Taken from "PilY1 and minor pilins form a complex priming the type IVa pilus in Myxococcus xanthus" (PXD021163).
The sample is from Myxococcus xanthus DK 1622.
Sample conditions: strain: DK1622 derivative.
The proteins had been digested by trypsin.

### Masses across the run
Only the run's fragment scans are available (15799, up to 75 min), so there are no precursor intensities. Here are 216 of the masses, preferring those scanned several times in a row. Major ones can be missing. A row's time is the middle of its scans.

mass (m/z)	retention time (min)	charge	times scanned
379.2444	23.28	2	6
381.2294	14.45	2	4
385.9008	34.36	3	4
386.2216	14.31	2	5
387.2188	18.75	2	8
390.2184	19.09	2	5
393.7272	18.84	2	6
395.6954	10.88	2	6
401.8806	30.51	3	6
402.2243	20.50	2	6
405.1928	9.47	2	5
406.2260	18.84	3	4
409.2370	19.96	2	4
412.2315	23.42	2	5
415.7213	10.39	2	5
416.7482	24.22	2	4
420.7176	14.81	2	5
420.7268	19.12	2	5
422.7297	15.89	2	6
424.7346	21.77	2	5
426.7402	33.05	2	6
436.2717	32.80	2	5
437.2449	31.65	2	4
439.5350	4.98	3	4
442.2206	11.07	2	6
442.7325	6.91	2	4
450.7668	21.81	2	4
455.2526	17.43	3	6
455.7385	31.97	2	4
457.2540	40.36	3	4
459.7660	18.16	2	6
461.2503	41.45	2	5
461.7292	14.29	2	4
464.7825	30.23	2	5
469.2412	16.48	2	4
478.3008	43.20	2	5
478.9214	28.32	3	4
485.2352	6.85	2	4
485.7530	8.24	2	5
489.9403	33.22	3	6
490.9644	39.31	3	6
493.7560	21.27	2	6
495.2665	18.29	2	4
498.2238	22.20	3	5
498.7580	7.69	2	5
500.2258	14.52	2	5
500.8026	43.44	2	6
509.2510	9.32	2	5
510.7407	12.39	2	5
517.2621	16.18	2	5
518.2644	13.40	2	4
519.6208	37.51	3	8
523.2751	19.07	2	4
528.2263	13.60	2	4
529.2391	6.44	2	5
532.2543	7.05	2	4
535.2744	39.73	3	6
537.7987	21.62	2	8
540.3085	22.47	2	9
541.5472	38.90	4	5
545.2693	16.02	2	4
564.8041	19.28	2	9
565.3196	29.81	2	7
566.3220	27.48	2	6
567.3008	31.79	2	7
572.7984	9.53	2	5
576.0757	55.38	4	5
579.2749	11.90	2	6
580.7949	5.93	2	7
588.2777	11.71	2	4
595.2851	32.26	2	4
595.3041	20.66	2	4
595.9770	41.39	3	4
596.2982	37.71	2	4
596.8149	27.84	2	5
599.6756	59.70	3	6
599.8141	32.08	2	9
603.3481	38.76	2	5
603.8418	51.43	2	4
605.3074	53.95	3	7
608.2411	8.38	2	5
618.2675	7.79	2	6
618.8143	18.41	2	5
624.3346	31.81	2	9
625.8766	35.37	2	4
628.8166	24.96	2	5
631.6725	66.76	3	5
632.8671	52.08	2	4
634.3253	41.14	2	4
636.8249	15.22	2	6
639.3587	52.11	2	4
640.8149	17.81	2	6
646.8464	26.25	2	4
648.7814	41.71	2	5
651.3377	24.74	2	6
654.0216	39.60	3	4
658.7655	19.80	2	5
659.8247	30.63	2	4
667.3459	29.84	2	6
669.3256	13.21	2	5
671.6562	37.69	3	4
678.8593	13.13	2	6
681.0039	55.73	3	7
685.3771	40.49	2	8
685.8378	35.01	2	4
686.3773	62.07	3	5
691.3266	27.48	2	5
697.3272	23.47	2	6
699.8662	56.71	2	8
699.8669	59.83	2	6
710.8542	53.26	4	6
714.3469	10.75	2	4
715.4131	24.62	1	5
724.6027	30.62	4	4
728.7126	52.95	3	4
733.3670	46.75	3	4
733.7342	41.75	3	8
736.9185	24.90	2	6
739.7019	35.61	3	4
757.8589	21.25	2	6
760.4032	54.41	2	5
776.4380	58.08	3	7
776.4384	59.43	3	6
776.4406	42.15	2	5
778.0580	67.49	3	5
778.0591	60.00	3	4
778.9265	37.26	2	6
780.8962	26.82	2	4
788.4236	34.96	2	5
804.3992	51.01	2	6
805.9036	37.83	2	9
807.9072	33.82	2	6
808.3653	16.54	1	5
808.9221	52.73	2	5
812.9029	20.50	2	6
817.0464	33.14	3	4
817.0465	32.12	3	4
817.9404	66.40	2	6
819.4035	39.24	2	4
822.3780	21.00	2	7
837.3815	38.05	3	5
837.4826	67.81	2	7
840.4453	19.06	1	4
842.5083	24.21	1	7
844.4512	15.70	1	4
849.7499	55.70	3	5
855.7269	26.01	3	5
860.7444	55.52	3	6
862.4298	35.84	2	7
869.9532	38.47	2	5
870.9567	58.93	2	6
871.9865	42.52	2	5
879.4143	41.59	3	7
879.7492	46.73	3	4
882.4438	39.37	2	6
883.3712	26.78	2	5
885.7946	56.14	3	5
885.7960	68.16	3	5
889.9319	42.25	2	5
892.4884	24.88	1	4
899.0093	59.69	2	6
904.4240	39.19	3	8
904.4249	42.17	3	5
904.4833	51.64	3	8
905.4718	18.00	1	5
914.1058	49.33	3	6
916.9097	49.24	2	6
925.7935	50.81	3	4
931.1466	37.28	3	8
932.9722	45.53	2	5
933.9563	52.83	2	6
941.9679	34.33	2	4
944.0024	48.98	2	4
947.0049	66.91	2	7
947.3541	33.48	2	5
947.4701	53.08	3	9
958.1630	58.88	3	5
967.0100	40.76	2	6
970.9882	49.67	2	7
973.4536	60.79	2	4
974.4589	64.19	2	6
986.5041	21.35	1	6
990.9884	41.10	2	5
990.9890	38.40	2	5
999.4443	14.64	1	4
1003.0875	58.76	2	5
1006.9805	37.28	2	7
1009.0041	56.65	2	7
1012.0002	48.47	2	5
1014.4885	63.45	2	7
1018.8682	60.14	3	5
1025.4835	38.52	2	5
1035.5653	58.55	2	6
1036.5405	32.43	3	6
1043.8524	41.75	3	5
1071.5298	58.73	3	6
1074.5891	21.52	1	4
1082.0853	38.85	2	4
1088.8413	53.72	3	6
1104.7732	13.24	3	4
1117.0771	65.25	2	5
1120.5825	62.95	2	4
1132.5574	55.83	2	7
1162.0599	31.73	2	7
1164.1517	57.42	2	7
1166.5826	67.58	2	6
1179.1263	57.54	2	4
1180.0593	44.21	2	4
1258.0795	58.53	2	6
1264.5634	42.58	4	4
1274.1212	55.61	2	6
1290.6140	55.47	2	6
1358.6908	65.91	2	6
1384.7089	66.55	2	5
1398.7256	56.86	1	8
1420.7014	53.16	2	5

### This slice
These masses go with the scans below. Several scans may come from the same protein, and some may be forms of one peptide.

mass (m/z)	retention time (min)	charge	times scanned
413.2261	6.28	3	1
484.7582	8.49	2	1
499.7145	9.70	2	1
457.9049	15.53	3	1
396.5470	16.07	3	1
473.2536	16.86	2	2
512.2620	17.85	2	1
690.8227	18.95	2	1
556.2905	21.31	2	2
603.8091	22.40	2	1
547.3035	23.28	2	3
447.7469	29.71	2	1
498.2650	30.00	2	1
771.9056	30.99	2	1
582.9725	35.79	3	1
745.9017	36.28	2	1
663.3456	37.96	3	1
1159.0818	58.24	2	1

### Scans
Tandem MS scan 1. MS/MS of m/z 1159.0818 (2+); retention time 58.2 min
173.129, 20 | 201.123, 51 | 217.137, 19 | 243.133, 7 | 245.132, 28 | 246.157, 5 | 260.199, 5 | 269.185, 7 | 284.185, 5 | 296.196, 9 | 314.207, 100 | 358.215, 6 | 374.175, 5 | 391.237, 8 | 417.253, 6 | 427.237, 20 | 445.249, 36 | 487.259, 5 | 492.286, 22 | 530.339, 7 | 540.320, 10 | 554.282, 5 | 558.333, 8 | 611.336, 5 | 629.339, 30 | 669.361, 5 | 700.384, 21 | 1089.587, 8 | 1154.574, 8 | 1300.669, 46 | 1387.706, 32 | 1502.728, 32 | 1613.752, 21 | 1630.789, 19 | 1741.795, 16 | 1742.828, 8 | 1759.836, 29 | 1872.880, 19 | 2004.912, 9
Suggested sequence: SLLMLEQDSPNFELAHTMLK (high, 99%)
Source protein: Tetratricopeptide repeat protein (MXAN_5319, Q1D1K3)
Peaks accounted for: 173.129 a(2); 201.123 b(2); 217.137 int LM-CO; 243.133 int LE; 245.132 int LM; 260.199 y(2); 296.196 b(3)-H2O; 314.207 b(3); 358.215 int LLM; 374.175 int MLE; 391.237 y(3); 417.253 a(4); 427.237 b(4)-H2O; 445.249 b(4); 487.259 int LMLE; 492.286 y(4); 530.339 a(5); 540.320 b(5)-H2O; 558.333 b(5); 611.336 y(5)-H2O; 629.339 y(5); 669.361 b(6)-H2O; 700.384 y(6); 1089.587 y(9); 1300.669 y(11); 1387.706 y(12); 1502.728 y(13); 1613.752 y(14)-NH3; 1630.789 y(14); 1742.828 y(15)-NH3; 1759.836 y(15)

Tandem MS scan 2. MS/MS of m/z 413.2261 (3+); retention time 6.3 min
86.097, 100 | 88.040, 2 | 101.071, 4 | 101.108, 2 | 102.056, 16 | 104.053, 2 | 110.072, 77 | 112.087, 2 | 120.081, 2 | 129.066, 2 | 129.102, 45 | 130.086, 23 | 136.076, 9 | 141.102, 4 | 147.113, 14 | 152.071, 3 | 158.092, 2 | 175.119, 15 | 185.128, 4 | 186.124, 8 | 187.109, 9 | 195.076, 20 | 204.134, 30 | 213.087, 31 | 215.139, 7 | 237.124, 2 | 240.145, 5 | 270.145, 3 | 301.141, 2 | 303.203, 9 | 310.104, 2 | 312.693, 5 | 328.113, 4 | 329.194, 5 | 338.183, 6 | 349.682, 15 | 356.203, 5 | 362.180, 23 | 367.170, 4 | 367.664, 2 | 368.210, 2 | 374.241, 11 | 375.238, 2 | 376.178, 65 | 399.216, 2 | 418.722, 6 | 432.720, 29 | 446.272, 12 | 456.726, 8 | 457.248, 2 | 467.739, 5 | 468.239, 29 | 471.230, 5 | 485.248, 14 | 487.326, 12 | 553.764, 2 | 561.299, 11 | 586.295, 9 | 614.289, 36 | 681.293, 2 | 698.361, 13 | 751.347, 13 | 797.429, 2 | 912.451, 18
Suggested sequence: RQAEEHLAVGK (high, 99%)
Source protein: Tetratricopeptide repeat protein (MXAN_5319, Q1D1K3)
Peaks accounted for: 86.097 imm. L/I; 101.071 imm. Q; 101.108 imm. K; 102.056 imm. E; 110.072 imm. H; 112.087 imm. R-NH3; 129.102 y(1)-H2O; 130.086 y(1)-NH3; 147.113 y(1); 185.128 int LA; 186.124 y(2)-H2O; 187.109 y(2)-NH3; 204.134 y(2); 303.203 y(3); 312.693 y(6)^2+; 356.203 b(3); 367.170 b(6)-H2O^2+; 367.664 b(6)-NH3^2+; 368.210 y(7)-H2O^2+; 374.241 y(4); 376.178 b(6)^2+; 432.720 b(7)^2+; 468.239 b(8)^2+; 485.248 b(4); 487.326 y(5); 586.295 a(5); 614.289 b(5); 751.347 b(6)

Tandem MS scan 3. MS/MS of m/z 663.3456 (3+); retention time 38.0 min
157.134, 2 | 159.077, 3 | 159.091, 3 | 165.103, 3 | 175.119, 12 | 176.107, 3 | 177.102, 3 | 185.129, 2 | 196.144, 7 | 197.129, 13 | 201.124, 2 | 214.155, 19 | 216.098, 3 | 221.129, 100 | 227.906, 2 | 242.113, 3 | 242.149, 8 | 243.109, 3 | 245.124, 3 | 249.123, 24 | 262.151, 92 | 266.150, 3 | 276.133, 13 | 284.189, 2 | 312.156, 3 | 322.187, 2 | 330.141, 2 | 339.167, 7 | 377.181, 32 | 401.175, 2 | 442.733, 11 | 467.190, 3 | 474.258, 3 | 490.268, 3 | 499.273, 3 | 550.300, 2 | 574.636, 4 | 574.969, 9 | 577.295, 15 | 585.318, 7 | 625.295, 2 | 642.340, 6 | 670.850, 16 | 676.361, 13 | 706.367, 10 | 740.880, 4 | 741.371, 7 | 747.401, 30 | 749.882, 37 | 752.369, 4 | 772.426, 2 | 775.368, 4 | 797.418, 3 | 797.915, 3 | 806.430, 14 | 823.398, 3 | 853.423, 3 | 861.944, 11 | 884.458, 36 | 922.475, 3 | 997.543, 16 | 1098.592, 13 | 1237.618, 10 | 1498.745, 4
Suggested sequence: TFQISAGNATLHAVTVDSR (high, 99%)
Source protein: Delta-60 repeat domain-containing protein (MXAN_6213, Q1CZ29)
Peaks accounted for: 159.077 int SA; 175.119 y(1); 201.124 int IS; 214.155 int QI-CO; 216.098 int SAG; 221.129 a(2); 242.149 int QI; 243.109 int AGN; 245.124 y(2)-NH3; 249.123 b(2); 262.151 y(2); 276.133 int FQ; 322.187 int LHA; 330.141 int SAGN; 377.181 b(3); 442.733 y(8)^2+; 490.268 b(4); 499.273 y(9)^2+; 577.295 b(5); 585.318 y(11)^2+; 642.340 y(12)^2+; 670.850 y(13)^2+; 676.361 y(6); 706.367 b(14)^2+; 740.880 y(15)-H2O^2+; 741.371 y(15)-NH3^2+; 747.401 y(7); 749.882 y(15)^2+; 797.418 b(16)-H2O^2+; 797.915 b(16)-NH3^2+; 806.430 b(16)^2+; 861.944 y(17)-NH3^2+; 884.458 y(8); 997.543 y(9); 1098.592 y(10); 1498.745 y(15)

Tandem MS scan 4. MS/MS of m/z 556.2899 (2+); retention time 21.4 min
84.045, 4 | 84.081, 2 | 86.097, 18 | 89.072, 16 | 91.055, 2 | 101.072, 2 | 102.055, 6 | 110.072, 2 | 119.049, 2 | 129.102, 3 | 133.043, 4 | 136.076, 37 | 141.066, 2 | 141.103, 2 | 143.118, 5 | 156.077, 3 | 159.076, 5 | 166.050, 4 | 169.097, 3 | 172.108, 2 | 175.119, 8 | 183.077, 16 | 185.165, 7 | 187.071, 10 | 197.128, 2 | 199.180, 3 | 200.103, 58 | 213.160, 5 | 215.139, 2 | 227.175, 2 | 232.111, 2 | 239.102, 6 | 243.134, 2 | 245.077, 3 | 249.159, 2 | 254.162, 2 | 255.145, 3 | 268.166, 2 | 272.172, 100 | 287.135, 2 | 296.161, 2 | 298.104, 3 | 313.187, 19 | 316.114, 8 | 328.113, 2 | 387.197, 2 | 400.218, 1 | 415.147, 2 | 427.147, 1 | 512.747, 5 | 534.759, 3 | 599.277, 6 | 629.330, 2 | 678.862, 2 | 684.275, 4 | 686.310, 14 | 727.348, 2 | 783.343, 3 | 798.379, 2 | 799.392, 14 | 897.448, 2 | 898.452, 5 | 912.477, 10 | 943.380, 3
Suggested sequence: AQLLSPDDPR (high, 99%)
Source protein: Tetratricopeptide repeat protein (MXAN_5319, Q1D1K3)
Peaks accounted for: 84.045 imm. Q-NH3; 86.097 imm. L/I; 101.072 imm. Q; 172.108 a(2); 175.119 y(1); 183.077 b(2)-NH3; 199.180 int LL-CO; 200.103 b(2); 227.175 int LL; 254.162 y(2)-H2O; 255.145 y(2)-NH3; 272.172 y(2); 296.161 b(3)-NH3; 313.187 b(3); 328.113 int PDD; 387.197 y(3); 415.147 int SPDD; 599.277 y(5); 686.310 y(6); 799.392 y(7); 912.477 y(8)

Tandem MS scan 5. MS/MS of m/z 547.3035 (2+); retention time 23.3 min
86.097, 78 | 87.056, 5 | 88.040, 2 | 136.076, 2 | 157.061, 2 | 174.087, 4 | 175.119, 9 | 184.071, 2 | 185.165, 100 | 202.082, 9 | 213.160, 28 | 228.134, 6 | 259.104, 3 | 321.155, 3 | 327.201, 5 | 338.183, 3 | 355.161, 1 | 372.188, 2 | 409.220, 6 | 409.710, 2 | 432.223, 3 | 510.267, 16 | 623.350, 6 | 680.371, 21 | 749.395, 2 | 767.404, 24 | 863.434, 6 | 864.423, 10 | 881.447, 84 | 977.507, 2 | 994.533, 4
Suggested sequence: VINSGLTAYR (high, 99%)
Source protein: Transporter, MotA/TolQ/ExbB proton channel family (MXAN_1448, Q1DCB8)
Peaks accounted for: 86.097 imm. L/I; 87.056 imm. N; 136.076 imm. Y; 174.087 int NS-CO; 175.119 y(1); 184.071 int NS-H2O; 185.165 a(2); 202.082 int NS; 213.160 b(2); 228.134 int IN; 259.104 int NSG; 321.155 y(2)-NH3; 327.201 b(3); 338.183 y(2); 372.188 int INSG; 409.220 y(3); 432.223 y(8)-H2O^2+; 510.267 y(4); 623.350 y(5); 680.371 y(6); 749.395 y(7)-H2O; 767.404 y(7); 863.434 y(8)-H2O; 864.423 y(8)-NH3; 881.447 y(8); 977.507 y(9)-NH3; 994.533 y(9)

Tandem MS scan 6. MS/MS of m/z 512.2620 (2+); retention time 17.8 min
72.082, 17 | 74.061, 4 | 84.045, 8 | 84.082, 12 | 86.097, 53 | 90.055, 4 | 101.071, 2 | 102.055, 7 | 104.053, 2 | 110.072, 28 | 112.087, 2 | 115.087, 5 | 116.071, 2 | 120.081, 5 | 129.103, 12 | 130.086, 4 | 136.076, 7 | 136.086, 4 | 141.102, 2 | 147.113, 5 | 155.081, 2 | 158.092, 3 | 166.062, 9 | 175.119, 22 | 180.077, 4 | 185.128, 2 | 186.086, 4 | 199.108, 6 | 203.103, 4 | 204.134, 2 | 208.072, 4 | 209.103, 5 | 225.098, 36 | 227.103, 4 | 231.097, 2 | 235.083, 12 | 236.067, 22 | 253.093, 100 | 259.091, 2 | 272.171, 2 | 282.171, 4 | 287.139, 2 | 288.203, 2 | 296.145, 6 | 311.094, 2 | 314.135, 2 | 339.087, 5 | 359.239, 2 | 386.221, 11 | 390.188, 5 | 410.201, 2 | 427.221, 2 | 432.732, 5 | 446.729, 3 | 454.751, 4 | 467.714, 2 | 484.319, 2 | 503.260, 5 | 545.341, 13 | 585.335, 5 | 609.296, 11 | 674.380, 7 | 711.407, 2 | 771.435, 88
Suggested sequence: DHPESLLGR (high, 98%)
Source protein: Tetratricopeptide repeat protein (MXAN_5319, Q1D1K3)
Peaks accounted for: 84.045 imm. E-H2O; 86.097 imm. L/I; 102.055 imm. E; 110.072 imm. H; 112.087 imm. R-NH3; 158.092 y(1)-NH3; 175.119 y(1); 199.108 int PE-CO; 225.098 a(2); 227.103 int PE; 235.083 b(2)-H2O; 253.093 b(2); 314.135 int PES; 386.221 y(7)^2+; 427.221 int PESL; 454.751 y(8)^2+; 503.260 prec-H2O^2+; 545.341 y(5); 674.380 y(6); 771.435 y(7)

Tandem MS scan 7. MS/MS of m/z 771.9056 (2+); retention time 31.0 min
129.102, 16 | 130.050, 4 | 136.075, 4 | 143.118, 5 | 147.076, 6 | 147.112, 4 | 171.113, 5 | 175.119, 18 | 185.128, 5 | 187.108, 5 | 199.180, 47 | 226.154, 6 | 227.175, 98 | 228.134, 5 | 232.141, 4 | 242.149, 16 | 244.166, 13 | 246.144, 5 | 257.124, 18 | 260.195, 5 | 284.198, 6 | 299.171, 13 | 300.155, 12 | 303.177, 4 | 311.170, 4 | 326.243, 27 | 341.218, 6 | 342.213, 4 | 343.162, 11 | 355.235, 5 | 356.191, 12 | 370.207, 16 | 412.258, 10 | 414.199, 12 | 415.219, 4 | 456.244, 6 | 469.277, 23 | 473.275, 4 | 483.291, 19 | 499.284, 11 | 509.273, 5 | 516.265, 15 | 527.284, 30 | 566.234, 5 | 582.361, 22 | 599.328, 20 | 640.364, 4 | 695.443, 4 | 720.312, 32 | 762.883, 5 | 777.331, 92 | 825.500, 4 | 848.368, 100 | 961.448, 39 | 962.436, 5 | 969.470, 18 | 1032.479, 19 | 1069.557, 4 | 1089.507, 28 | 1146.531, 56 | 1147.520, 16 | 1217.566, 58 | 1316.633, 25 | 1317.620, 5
Suggested sequence: ILVAGGAIAGPGSC(cam)SGR (high, 99%)
Source protein: Delta-60 repeat domain-containing protein (MXAN_6213, Q1CZ29)
Peaks accounted for: 143.118 int VA-CO; 171.113 int VA; 175.119 y(1); 185.128 int AI; 199.180 a(2); 227.175 b(2); 228.134 int VAG; 232.141 y(2); 242.149 int GAI; 257.124 int AGGA; 284.198 int LVA; 299.171 int GGAI; 326.243 b(3); 341.218 int LVAG; 566.234 y(5); 582.361 b(7); 695.443 b(8); 720.312 y(7); 777.331 y(8); 848.368 y(9); 961.448 y(10); 1032.479 y(11); 1089.507 y(12); 1146.531 y(13); 1217.566 y(14); 1316.633 y(15)

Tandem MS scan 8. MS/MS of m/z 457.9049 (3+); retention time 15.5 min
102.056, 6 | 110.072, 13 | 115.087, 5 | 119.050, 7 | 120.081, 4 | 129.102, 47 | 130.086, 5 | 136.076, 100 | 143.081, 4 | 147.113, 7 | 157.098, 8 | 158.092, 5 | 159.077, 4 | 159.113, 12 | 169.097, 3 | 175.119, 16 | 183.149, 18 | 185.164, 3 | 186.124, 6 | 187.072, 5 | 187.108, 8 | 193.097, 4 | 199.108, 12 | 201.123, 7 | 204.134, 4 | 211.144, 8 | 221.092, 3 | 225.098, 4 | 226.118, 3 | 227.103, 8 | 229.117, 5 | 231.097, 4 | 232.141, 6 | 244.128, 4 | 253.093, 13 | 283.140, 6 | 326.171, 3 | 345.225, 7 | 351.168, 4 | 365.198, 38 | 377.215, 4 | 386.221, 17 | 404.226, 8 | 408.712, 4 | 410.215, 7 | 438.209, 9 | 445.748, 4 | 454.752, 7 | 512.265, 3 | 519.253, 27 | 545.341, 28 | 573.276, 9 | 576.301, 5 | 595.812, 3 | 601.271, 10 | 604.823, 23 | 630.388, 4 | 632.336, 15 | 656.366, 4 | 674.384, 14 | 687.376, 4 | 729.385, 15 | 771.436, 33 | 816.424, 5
Against scan 6, this peptide measures about 348.18 Da heavier. Recurring here: that scan's y(1), y(5), y(6), y(7), y(7)^2+ and y(8)^2+. Moved by the same mass: that scan's b(2) to 601.271 (b(5) here).
Suggested sequence: YGKDHPESLLGR (high, 99%)
Source protein: Tetratricopeptide repeat protein (MXAN_5319, Q1D1K3)
Peaks accounted for: 102.056 imm. E; 110.072 imm. H; 136.076 imm. Y; 158.092 y(1)-NH3; 175.119 y(1); 186.124 int GK; 193.097 a(2); 199.108 int PE-CO; 201.123 int SL; 221.092 b(2); 225.098 int DH-CO; 227.103 int PE; 232.141 y(2); 244.128 int KD; 253.093 int DH; 345.225 y(3); 377.215 y(7)-H2O^2+; 386.221 y(7)^2+; 438.209 int GKDH; 445.748 y(8)-H2O^2+; 454.752 y(8)^2+; 512.265 y(9)^2+; 545.341 y(5); 573.276 a(5); 595.812 y(11)-H2O^2+; 601.271 b(5); 604.823 y(11)^2+; 674.384 y(6); 771.436 y(7)

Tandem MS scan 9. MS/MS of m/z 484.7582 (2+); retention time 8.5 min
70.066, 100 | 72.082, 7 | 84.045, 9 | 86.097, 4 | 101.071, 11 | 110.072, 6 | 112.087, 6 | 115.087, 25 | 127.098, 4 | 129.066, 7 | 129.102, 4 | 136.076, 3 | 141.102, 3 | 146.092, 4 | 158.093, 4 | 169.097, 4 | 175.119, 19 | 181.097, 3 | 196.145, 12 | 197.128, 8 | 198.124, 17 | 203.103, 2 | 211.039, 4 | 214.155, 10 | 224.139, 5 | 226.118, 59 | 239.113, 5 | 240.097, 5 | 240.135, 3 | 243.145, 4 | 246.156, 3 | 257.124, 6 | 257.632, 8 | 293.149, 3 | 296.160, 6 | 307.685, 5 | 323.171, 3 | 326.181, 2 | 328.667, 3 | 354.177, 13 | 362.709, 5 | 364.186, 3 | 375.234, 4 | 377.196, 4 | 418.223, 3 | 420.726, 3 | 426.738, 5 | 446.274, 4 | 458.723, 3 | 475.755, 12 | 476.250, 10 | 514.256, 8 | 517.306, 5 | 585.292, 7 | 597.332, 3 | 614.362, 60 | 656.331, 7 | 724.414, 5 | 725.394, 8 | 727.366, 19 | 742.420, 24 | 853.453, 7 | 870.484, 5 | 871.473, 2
Suggested sequence: QLAAAHMAR (high, 99%)
Source protein: Tetratricopeptide repeat protein (MXAN_5319, Q1D1K3)
Peaks accounted for: 84.045 imm. Q-NH3; 86.097 imm. L/I; 101.071 a(1); 110.072 imm. H; 112.087 imm. R-NH3; 158.093 y(1)-NH3; 175.119 y(1); 214.155 a(2); 224.139 b(2)-H2O; 246.156 y(2); 257.632 y(4)^2+; 293.149 y(5)^2+; 296.160 b(3)-NH3; 328.667 y(6)^2+; 364.186 y(7)^2+; 377.196 y(3); 420.726 y(8)^2+; 475.755 prec-H2O^2+; 476.250 prec-NH3^2+; 514.256 y(4); 585.292 y(5); 656.331 y(6); 727.366 y(7)

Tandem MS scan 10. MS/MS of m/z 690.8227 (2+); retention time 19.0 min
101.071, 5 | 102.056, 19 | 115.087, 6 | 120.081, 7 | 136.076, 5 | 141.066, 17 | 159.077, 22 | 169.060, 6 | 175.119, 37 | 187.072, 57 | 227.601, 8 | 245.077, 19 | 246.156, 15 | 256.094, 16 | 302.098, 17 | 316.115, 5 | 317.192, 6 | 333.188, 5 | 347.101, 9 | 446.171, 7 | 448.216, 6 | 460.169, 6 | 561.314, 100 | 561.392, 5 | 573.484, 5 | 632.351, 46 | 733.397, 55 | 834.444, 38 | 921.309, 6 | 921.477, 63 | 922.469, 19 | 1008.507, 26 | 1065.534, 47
Suggested sequence: ADEGSSTTAPFAAR (high, 99%)
Source protein: Delta-60 repeat domain-containing protein (MXAN_6213, Q1CZ29)
Peaks accounted for: 102.056 imm. E; 120.081 imm. F; 159.077 a(2); 169.060 b(2)-H2O; 175.119 y(1); 187.072 b(2); 245.077 int DE; 246.156 y(2); 302.098 int DEG; 316.115 b(3); 317.192 y(3); 460.169 b(5); 561.314 y(5); 632.351 y(6); 733.397 y(7); 834.444 y(8); 921.477 y(9); 1008.507 y(10); 1065.534 y(11)

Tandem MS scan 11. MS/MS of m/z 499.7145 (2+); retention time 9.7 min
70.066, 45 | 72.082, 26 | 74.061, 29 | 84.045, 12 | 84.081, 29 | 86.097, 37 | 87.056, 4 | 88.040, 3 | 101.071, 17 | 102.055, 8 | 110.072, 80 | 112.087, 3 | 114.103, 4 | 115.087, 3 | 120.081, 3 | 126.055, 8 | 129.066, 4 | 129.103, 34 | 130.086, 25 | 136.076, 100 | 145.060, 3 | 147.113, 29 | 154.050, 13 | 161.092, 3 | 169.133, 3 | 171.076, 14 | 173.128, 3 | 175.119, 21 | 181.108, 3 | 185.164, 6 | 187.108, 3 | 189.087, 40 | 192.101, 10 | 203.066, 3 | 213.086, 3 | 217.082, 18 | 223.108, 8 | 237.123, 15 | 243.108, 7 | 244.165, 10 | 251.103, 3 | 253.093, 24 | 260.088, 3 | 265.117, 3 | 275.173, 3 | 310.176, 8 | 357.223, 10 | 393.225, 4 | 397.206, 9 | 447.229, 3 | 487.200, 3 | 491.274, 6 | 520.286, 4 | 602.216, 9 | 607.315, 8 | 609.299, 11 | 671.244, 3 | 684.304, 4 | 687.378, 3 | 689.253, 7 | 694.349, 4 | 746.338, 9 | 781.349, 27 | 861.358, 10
Suggested sequence: HDSFDSYK (high, 99%)
Source protein: Tetratricopeptide repeat protein (MXAN_5319, Q1D1K3)
Peaks accounted for: 84.081 imm. K-NH3; 88.040 imm. D; 110.072 imm. H; 120.081 imm. F; 129.103 y(1)-H2O; 130.086 y(1)-NH3; 136.076 imm. Y; 147.113 y(1); 253.093 b(2); 310.176 y(2); 397.206 y(3); 487.200 b(4); 602.216 b(5); 671.244 b(6)-H2O; 689.253 b(6); 746.338 y(6); 861.358 y(7)

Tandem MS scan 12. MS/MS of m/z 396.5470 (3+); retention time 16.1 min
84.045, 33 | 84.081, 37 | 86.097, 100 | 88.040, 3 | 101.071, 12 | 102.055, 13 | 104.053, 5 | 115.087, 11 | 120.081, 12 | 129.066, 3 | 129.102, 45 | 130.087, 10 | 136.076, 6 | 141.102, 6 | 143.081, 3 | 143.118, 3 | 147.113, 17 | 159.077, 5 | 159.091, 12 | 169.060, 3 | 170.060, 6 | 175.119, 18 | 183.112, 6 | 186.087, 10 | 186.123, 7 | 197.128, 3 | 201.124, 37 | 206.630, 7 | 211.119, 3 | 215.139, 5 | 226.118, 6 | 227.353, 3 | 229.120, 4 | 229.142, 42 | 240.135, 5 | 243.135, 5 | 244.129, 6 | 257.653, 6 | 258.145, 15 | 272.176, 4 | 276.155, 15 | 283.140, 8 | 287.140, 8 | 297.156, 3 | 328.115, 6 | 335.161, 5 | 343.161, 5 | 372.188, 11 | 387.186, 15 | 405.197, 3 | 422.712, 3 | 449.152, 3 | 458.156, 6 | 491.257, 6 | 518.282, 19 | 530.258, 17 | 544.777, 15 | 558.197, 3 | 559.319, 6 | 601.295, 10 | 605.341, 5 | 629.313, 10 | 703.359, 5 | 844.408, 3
Suggested sequence: GKDALGQLEEK (high, 99%)
Source protein: Tetratricopeptide repeat protein (MXAN_5319, Q1D1K3)
Peaks accounted for: 84.045 imm. E-H2O; 84.081 imm. K-NH3; 86.097 imm. L/I; 88.040 imm. D; 101.071 imm. Q; 102.055 imm. E; 129.102 y(1)-H2O; 130.087 y(1)-NH3; 147.113 y(1); 186.123 b(2); 258.145 y(2)-H2O; 276.155 y(2); 283.140 b(3)-H2O; 372.188 b(4); 387.186 y(3)-H2O; 405.197 y(3); 518.282 y(4); 629.313 y(5)-NH3; 703.359 y(6)

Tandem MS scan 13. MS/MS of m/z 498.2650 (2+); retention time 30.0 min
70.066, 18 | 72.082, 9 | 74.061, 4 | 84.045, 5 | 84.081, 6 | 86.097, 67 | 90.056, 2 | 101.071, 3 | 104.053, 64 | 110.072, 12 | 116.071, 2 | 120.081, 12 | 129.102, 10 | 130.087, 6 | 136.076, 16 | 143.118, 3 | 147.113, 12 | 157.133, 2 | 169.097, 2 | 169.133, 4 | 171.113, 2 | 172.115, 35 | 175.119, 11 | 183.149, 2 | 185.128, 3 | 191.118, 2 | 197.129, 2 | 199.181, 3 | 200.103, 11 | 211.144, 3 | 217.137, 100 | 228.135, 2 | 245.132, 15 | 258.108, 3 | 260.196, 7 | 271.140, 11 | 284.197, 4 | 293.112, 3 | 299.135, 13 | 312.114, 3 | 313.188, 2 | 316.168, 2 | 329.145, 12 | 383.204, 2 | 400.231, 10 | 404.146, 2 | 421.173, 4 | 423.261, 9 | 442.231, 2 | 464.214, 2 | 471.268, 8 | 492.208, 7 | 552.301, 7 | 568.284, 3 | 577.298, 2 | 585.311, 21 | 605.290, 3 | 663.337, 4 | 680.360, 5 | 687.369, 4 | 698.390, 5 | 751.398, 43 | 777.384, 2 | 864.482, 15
Suggested sequence: MLAQEYLK (high, 99%)
Source protein: Tetratricopeptide repeat protein (MXAN_5319, Q1D1K3)
Peaks accounted for: 84.045 imm. E-H2O; 84.081 imm. K-NH3; 86.097 imm. L/I; 101.071 imm. Q; 104.053 imm. M; 129.102 y(1)-H2O; 130.087 y(1)-NH3; 136.076 imm. Y; 147.113 y(1); 157.133 int LA-CO; 185.128 int LA; 200.103 int AQ; 217.137 a(2); 245.132 b(2); 258.108 int QE; 260.196 y(2); 293.112 int EY; 313.188 int LAQ; 316.168 b(3); 329.145 int AQE; 421.173 int QEY; 423.261 y(3); 442.231 int LAQE; 492.208 int AQEY; 552.301 y(4); 663.337 y(5)-NH3; 680.360 y(5); 751.398 y(6); 864.482 y(7)

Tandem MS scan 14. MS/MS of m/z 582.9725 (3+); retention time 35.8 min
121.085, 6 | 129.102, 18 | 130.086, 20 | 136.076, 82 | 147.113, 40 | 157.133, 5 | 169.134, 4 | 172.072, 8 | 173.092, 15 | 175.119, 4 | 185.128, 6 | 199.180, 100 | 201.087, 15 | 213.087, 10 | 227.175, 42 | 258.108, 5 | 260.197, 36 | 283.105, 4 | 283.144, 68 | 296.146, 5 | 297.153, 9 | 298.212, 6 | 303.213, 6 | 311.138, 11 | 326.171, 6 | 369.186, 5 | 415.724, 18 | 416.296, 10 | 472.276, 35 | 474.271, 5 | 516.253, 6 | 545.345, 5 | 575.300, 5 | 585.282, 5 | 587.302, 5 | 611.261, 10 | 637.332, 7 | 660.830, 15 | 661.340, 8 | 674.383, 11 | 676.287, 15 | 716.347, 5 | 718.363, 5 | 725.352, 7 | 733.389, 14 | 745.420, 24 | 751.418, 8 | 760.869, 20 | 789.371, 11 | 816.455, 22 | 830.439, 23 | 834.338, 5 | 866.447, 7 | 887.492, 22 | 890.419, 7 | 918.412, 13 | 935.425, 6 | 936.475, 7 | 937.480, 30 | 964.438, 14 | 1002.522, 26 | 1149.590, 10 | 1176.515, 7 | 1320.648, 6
Suggested sequence: LLAEGNFDAAAEEIRK (high, 99%)
Source protein: Tetratricopeptide repeat protein (MXAN_5319, Q1D1K3)
Peaks accounted for: 129.102 y(1)-H2O; 130.086 y(1)-NH3; 147.113 y(1); 157.133 int LA-CO; 172.072 int GN; 173.092 int AE-CO; 185.128 int LA; 199.180 a(2); 201.087 int AE; 227.175 b(2); 258.108 int AEG; 298.212 b(3); 303.213 y(2); 416.296 y(3); 545.345 y(4); 575.300 y(10)^2+; 660.830 y(12)^2+; 674.383 y(5); 716.347 y(13)-H2O^2+; 725.352 y(13)^2+; 745.420 y(6); 760.869 y(14)^2+; 816.455 y(7); 887.492 y(8); 1002.522 y(9); 1149.590 y(10); 1320.648 y(12)

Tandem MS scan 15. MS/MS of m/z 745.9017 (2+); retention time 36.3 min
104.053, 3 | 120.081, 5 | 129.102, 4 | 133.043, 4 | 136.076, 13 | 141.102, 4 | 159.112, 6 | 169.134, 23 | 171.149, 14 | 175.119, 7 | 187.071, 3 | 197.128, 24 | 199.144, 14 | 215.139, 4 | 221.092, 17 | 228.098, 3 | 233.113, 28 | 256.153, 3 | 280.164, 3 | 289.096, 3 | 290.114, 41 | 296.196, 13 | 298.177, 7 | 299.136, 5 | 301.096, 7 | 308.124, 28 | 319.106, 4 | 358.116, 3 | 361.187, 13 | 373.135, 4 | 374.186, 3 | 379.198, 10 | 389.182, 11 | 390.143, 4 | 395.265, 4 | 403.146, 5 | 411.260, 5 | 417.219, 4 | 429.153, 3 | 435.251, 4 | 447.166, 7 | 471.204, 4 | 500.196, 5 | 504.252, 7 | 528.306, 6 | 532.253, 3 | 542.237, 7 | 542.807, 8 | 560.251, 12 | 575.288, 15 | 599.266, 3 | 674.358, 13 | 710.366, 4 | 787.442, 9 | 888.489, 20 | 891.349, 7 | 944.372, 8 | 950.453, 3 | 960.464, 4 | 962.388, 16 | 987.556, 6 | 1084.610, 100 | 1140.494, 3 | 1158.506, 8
Suggested sequence: YGSVPVTLVASGGGAR (high, 99%)
Source protein: Delta-60 repeat domain-containing protein (MXAN_6213, Q1CZ29)
Peaks accounted for: 136.076 imm. Y; 169.134 int VP-CO; 175.119 y(1); 197.128 int VP; 215.139 int TL; 221.092 b(2); 280.164 int PVT-H2O; 290.114 b(3)-H2O; 296.196 int VPV; 298.177 int PVT; 308.124 b(3); 389.182 b(4)-H2O; 411.260 int PVTL; 417.219 y(5); 542.807 y(12)^2+; 575.288 y(7); 674.358 y(8); 787.442 y(9); 888.489 y(10); 987.556 b(10); 1084.610 y(12)

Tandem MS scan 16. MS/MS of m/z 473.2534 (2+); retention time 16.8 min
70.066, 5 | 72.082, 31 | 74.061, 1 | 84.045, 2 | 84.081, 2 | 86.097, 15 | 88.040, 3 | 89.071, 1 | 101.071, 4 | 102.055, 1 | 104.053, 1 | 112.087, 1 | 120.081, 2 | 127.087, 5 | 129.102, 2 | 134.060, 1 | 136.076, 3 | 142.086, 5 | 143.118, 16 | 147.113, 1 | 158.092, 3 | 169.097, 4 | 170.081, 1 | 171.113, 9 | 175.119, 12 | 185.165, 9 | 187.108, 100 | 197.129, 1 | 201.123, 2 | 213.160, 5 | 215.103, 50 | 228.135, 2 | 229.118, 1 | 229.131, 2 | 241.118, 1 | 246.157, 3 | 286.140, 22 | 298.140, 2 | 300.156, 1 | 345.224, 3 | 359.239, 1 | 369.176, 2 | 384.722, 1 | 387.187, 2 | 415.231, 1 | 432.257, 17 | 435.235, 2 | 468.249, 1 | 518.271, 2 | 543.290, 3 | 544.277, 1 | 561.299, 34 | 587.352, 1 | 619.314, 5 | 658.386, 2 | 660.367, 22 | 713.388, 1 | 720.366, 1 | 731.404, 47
Suggested sequence: DVAVESVAR (high, 99%)
Source protein: Transporter, MotA/TolQ/ExbB proton channel family (MXAN_1448, Q1DCB8)
Peaks accounted for: 72.082 imm. V; 84.045 imm. E-H2O; 88.040 a(1); 102.055 imm. E; 112.087 imm. R-NH3; 143.118 int VA-CO; 158.092 y(1)-NH3; 171.113 int VA; 175.119 y(1); 187.108 a(2); 201.123 int VE-CO; 215.103 b(2); 229.118 int VE; 229.131 y(2)-NH3; 246.157 y(2); 286.140 b(3); 300.156 int AVE; 345.224 y(3); 387.187 int AVES; 415.231 y(4)-NH3; 432.257 y(4); 543.290 y(5)-H2O; 544.277 y(5)-NH3; 561.299 y(5); 660.367 y(6); 713.388 y(7)-H2O; 731.404 y(7)

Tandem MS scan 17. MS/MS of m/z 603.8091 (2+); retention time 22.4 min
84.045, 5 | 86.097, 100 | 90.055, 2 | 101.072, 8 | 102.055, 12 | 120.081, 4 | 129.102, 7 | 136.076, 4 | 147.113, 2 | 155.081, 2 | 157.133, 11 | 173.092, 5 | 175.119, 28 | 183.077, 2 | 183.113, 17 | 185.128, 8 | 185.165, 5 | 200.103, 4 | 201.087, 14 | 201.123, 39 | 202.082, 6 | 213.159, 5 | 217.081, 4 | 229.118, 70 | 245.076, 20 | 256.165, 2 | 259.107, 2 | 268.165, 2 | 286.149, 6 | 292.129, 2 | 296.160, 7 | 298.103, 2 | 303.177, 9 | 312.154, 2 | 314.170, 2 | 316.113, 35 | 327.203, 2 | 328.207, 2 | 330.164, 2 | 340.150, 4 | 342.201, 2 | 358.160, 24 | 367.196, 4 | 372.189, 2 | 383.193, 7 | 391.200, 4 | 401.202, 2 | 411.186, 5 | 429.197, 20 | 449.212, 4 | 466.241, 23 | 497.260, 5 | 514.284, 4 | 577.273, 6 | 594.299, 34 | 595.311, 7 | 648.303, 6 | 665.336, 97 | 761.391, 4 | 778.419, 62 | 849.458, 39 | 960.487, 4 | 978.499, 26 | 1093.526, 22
Suggested sequence: LDEALAQYQR (high, 99%)
Source protein: Tetratricopeptide repeat protein (MXAN_5319, Q1D1K3)
Peaks accounted for: 84.045 imm. E-H2O; 86.097 imm. L/I; 101.072 imm. Q; 102.055 imm. E; 136.076 imm. Y; 157.133 int AL-CO; 173.092 int EA-CO; 175.119 y(1); 183.077 int EA-H2O; 185.128 int AL; 200.103 int AQ; 201.087 int EA; 201.123 a(2); 217.081 int DE-CO; 229.118 b(2); 245.076 int DE; 256.165 int ALA; 286.149 y(2)-NH3; 292.129 int QY; 296.160 int EAL-H2O; 298.103 int DEA-H2O; 303.177 y(2); 314.170 int EAL; 316.113 int DEA; 330.164 a(3); 340.150 b(3)-H2O; 358.160 b(3); 401.202 a(4); 411.186 b(4)-H2O; 429.197 b(4); 449.212 y(3)-NH3; 466.241 y(3); 577.273 y(4)-NH3; 594.299 y(4); 595.311 b(6)-H2O; 665.336 y(5); 761.391 y(6)-NH3; 778.419 y(6); 849.458 y(7); 960.487 y(8)-H2O; 978.499 y(8); 1093.526 y(9)

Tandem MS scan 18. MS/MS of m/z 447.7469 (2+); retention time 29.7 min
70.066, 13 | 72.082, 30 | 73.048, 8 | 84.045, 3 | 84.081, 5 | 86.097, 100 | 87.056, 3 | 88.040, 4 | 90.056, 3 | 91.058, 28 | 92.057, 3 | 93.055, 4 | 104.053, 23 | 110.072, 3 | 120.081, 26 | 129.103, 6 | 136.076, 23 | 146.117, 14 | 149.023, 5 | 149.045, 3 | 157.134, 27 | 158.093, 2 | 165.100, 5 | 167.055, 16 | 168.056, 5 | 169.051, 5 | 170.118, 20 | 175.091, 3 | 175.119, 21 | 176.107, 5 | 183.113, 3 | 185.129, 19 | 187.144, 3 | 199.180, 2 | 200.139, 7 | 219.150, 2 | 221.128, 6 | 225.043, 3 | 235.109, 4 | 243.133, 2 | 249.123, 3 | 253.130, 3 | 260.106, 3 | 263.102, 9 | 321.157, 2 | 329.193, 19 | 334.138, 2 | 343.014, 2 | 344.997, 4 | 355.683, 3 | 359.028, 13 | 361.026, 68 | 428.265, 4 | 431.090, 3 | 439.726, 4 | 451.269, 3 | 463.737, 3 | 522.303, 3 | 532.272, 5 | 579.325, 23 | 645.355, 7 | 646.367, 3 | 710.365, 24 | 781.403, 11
Suggested sequence: LAMGAIYR (high, 99%)
Source protein: Tetratricopeptide repeat protein (MXAN_5319, Q1D1K3)
Peaks accounted for: 86.097 imm. L/I; 104.053 imm. M; 136.076 imm. Y; 157.134 a(2); 158.093 y(1)-NH3; 175.119 y(1); 185.129 b(2); 260.106 int AMG; 321.157 y(2)-NH3; 355.683 y(6)^2+; 451.269 y(3); 522.303 y(4); 579.325 y(5); 710.365 y(6); 781.403 y(7)

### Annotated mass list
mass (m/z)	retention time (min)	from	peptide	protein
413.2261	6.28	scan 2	RQAEEHLAVGK	Tetratricopeptide repeat protein (Q1D1K3)
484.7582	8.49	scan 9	QLAAAHMAR	Tetratricopeptide repeat protein (Q1D1K3)
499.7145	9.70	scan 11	HDSFDSYK	Tetratricopeptide repeat protein (Q1D1K3)
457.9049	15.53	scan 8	YGKDHPESLLGR	Tetratricopeptide repeat protein (Q1D1K3)
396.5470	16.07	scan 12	GKDALGQLEEK	Tetratricopeptide repeat protein (Q1D1K3)
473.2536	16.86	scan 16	DVAVESVAR	Transporter, MotA/TolQ/ExbB proton channel family (Q1DCB8)
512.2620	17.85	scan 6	DHPESLLGR	Tetratricopeptide repeat protein (Q1D1K3)
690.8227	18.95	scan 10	ADEGSSTTAPFAAR	Delta-60 repeat domain-containing protein (Q1CZ29)
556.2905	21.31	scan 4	AQLLSPDDPR	Tetratricopeptide repeat protein (Q1D1K3)
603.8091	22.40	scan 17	LDEALAQYQR	Tetratricopeptide repeat protein (Q1D1K3)
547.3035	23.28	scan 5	VINSGLTAYR	Transporter, MotA/TolQ/ExbB proton channel family (Q1DCB8)
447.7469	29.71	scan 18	LAMGAIYR	Tetratricopeptide repeat protein (Q1D1K3)
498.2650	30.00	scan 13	MLAQEYLK	Tetratricopeptide repeat protein (Q1D1K3)
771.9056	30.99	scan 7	ILVAGGAIAGPGSC(cam)SGR	Delta-60 repeat domain-containing protein (Q1CZ29)
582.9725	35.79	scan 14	LLAEGNFDAAAEEIRK	Tetratricopeptide repeat protein (Q1D1K3)
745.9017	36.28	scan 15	YGSVPVTLVASGGGAR	Delta-60 repeat domain-containing protein (Q1CZ29)
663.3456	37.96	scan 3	TFQISAGNATLHAVTVDSR	Delta-60 repeat domain-containing protein (Q1CZ29)
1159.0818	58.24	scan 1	SLLMLEQDSPNFELAHTMLK	Tetratricopeptide repeat protein (Q1D1K3)

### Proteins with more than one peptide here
- Scans 1, 2, 4, 6, 8, 9, 11, 12, 13, 14, 17 and 18: 12 peptides of Tetratricopeptide repeat protein (MXAN_5319, Q1D1K3). These scans cover residues 346-353, 395-405, 428-438, 476-485, 513-544, 557-565, 629-644, 704-713, 727-734 and 817-824 of its 841 residues.
- Scans 3, 7, 10 and 15: 4 peptides of Delta-60 repeat domain-containing protein (MXAN_6213, Q1CZ29). These scans cover residues 159-174, 279-295, 322-340 and 573-586 of its 591 residues.
- Scans 5 and 16: 2 peptides of Transporter, MotA/TolQ/ExbB proton channel family (MXAN_1448, Q1DCB8). These scans cover residues 82-91 and 98-106 of its 227 residues.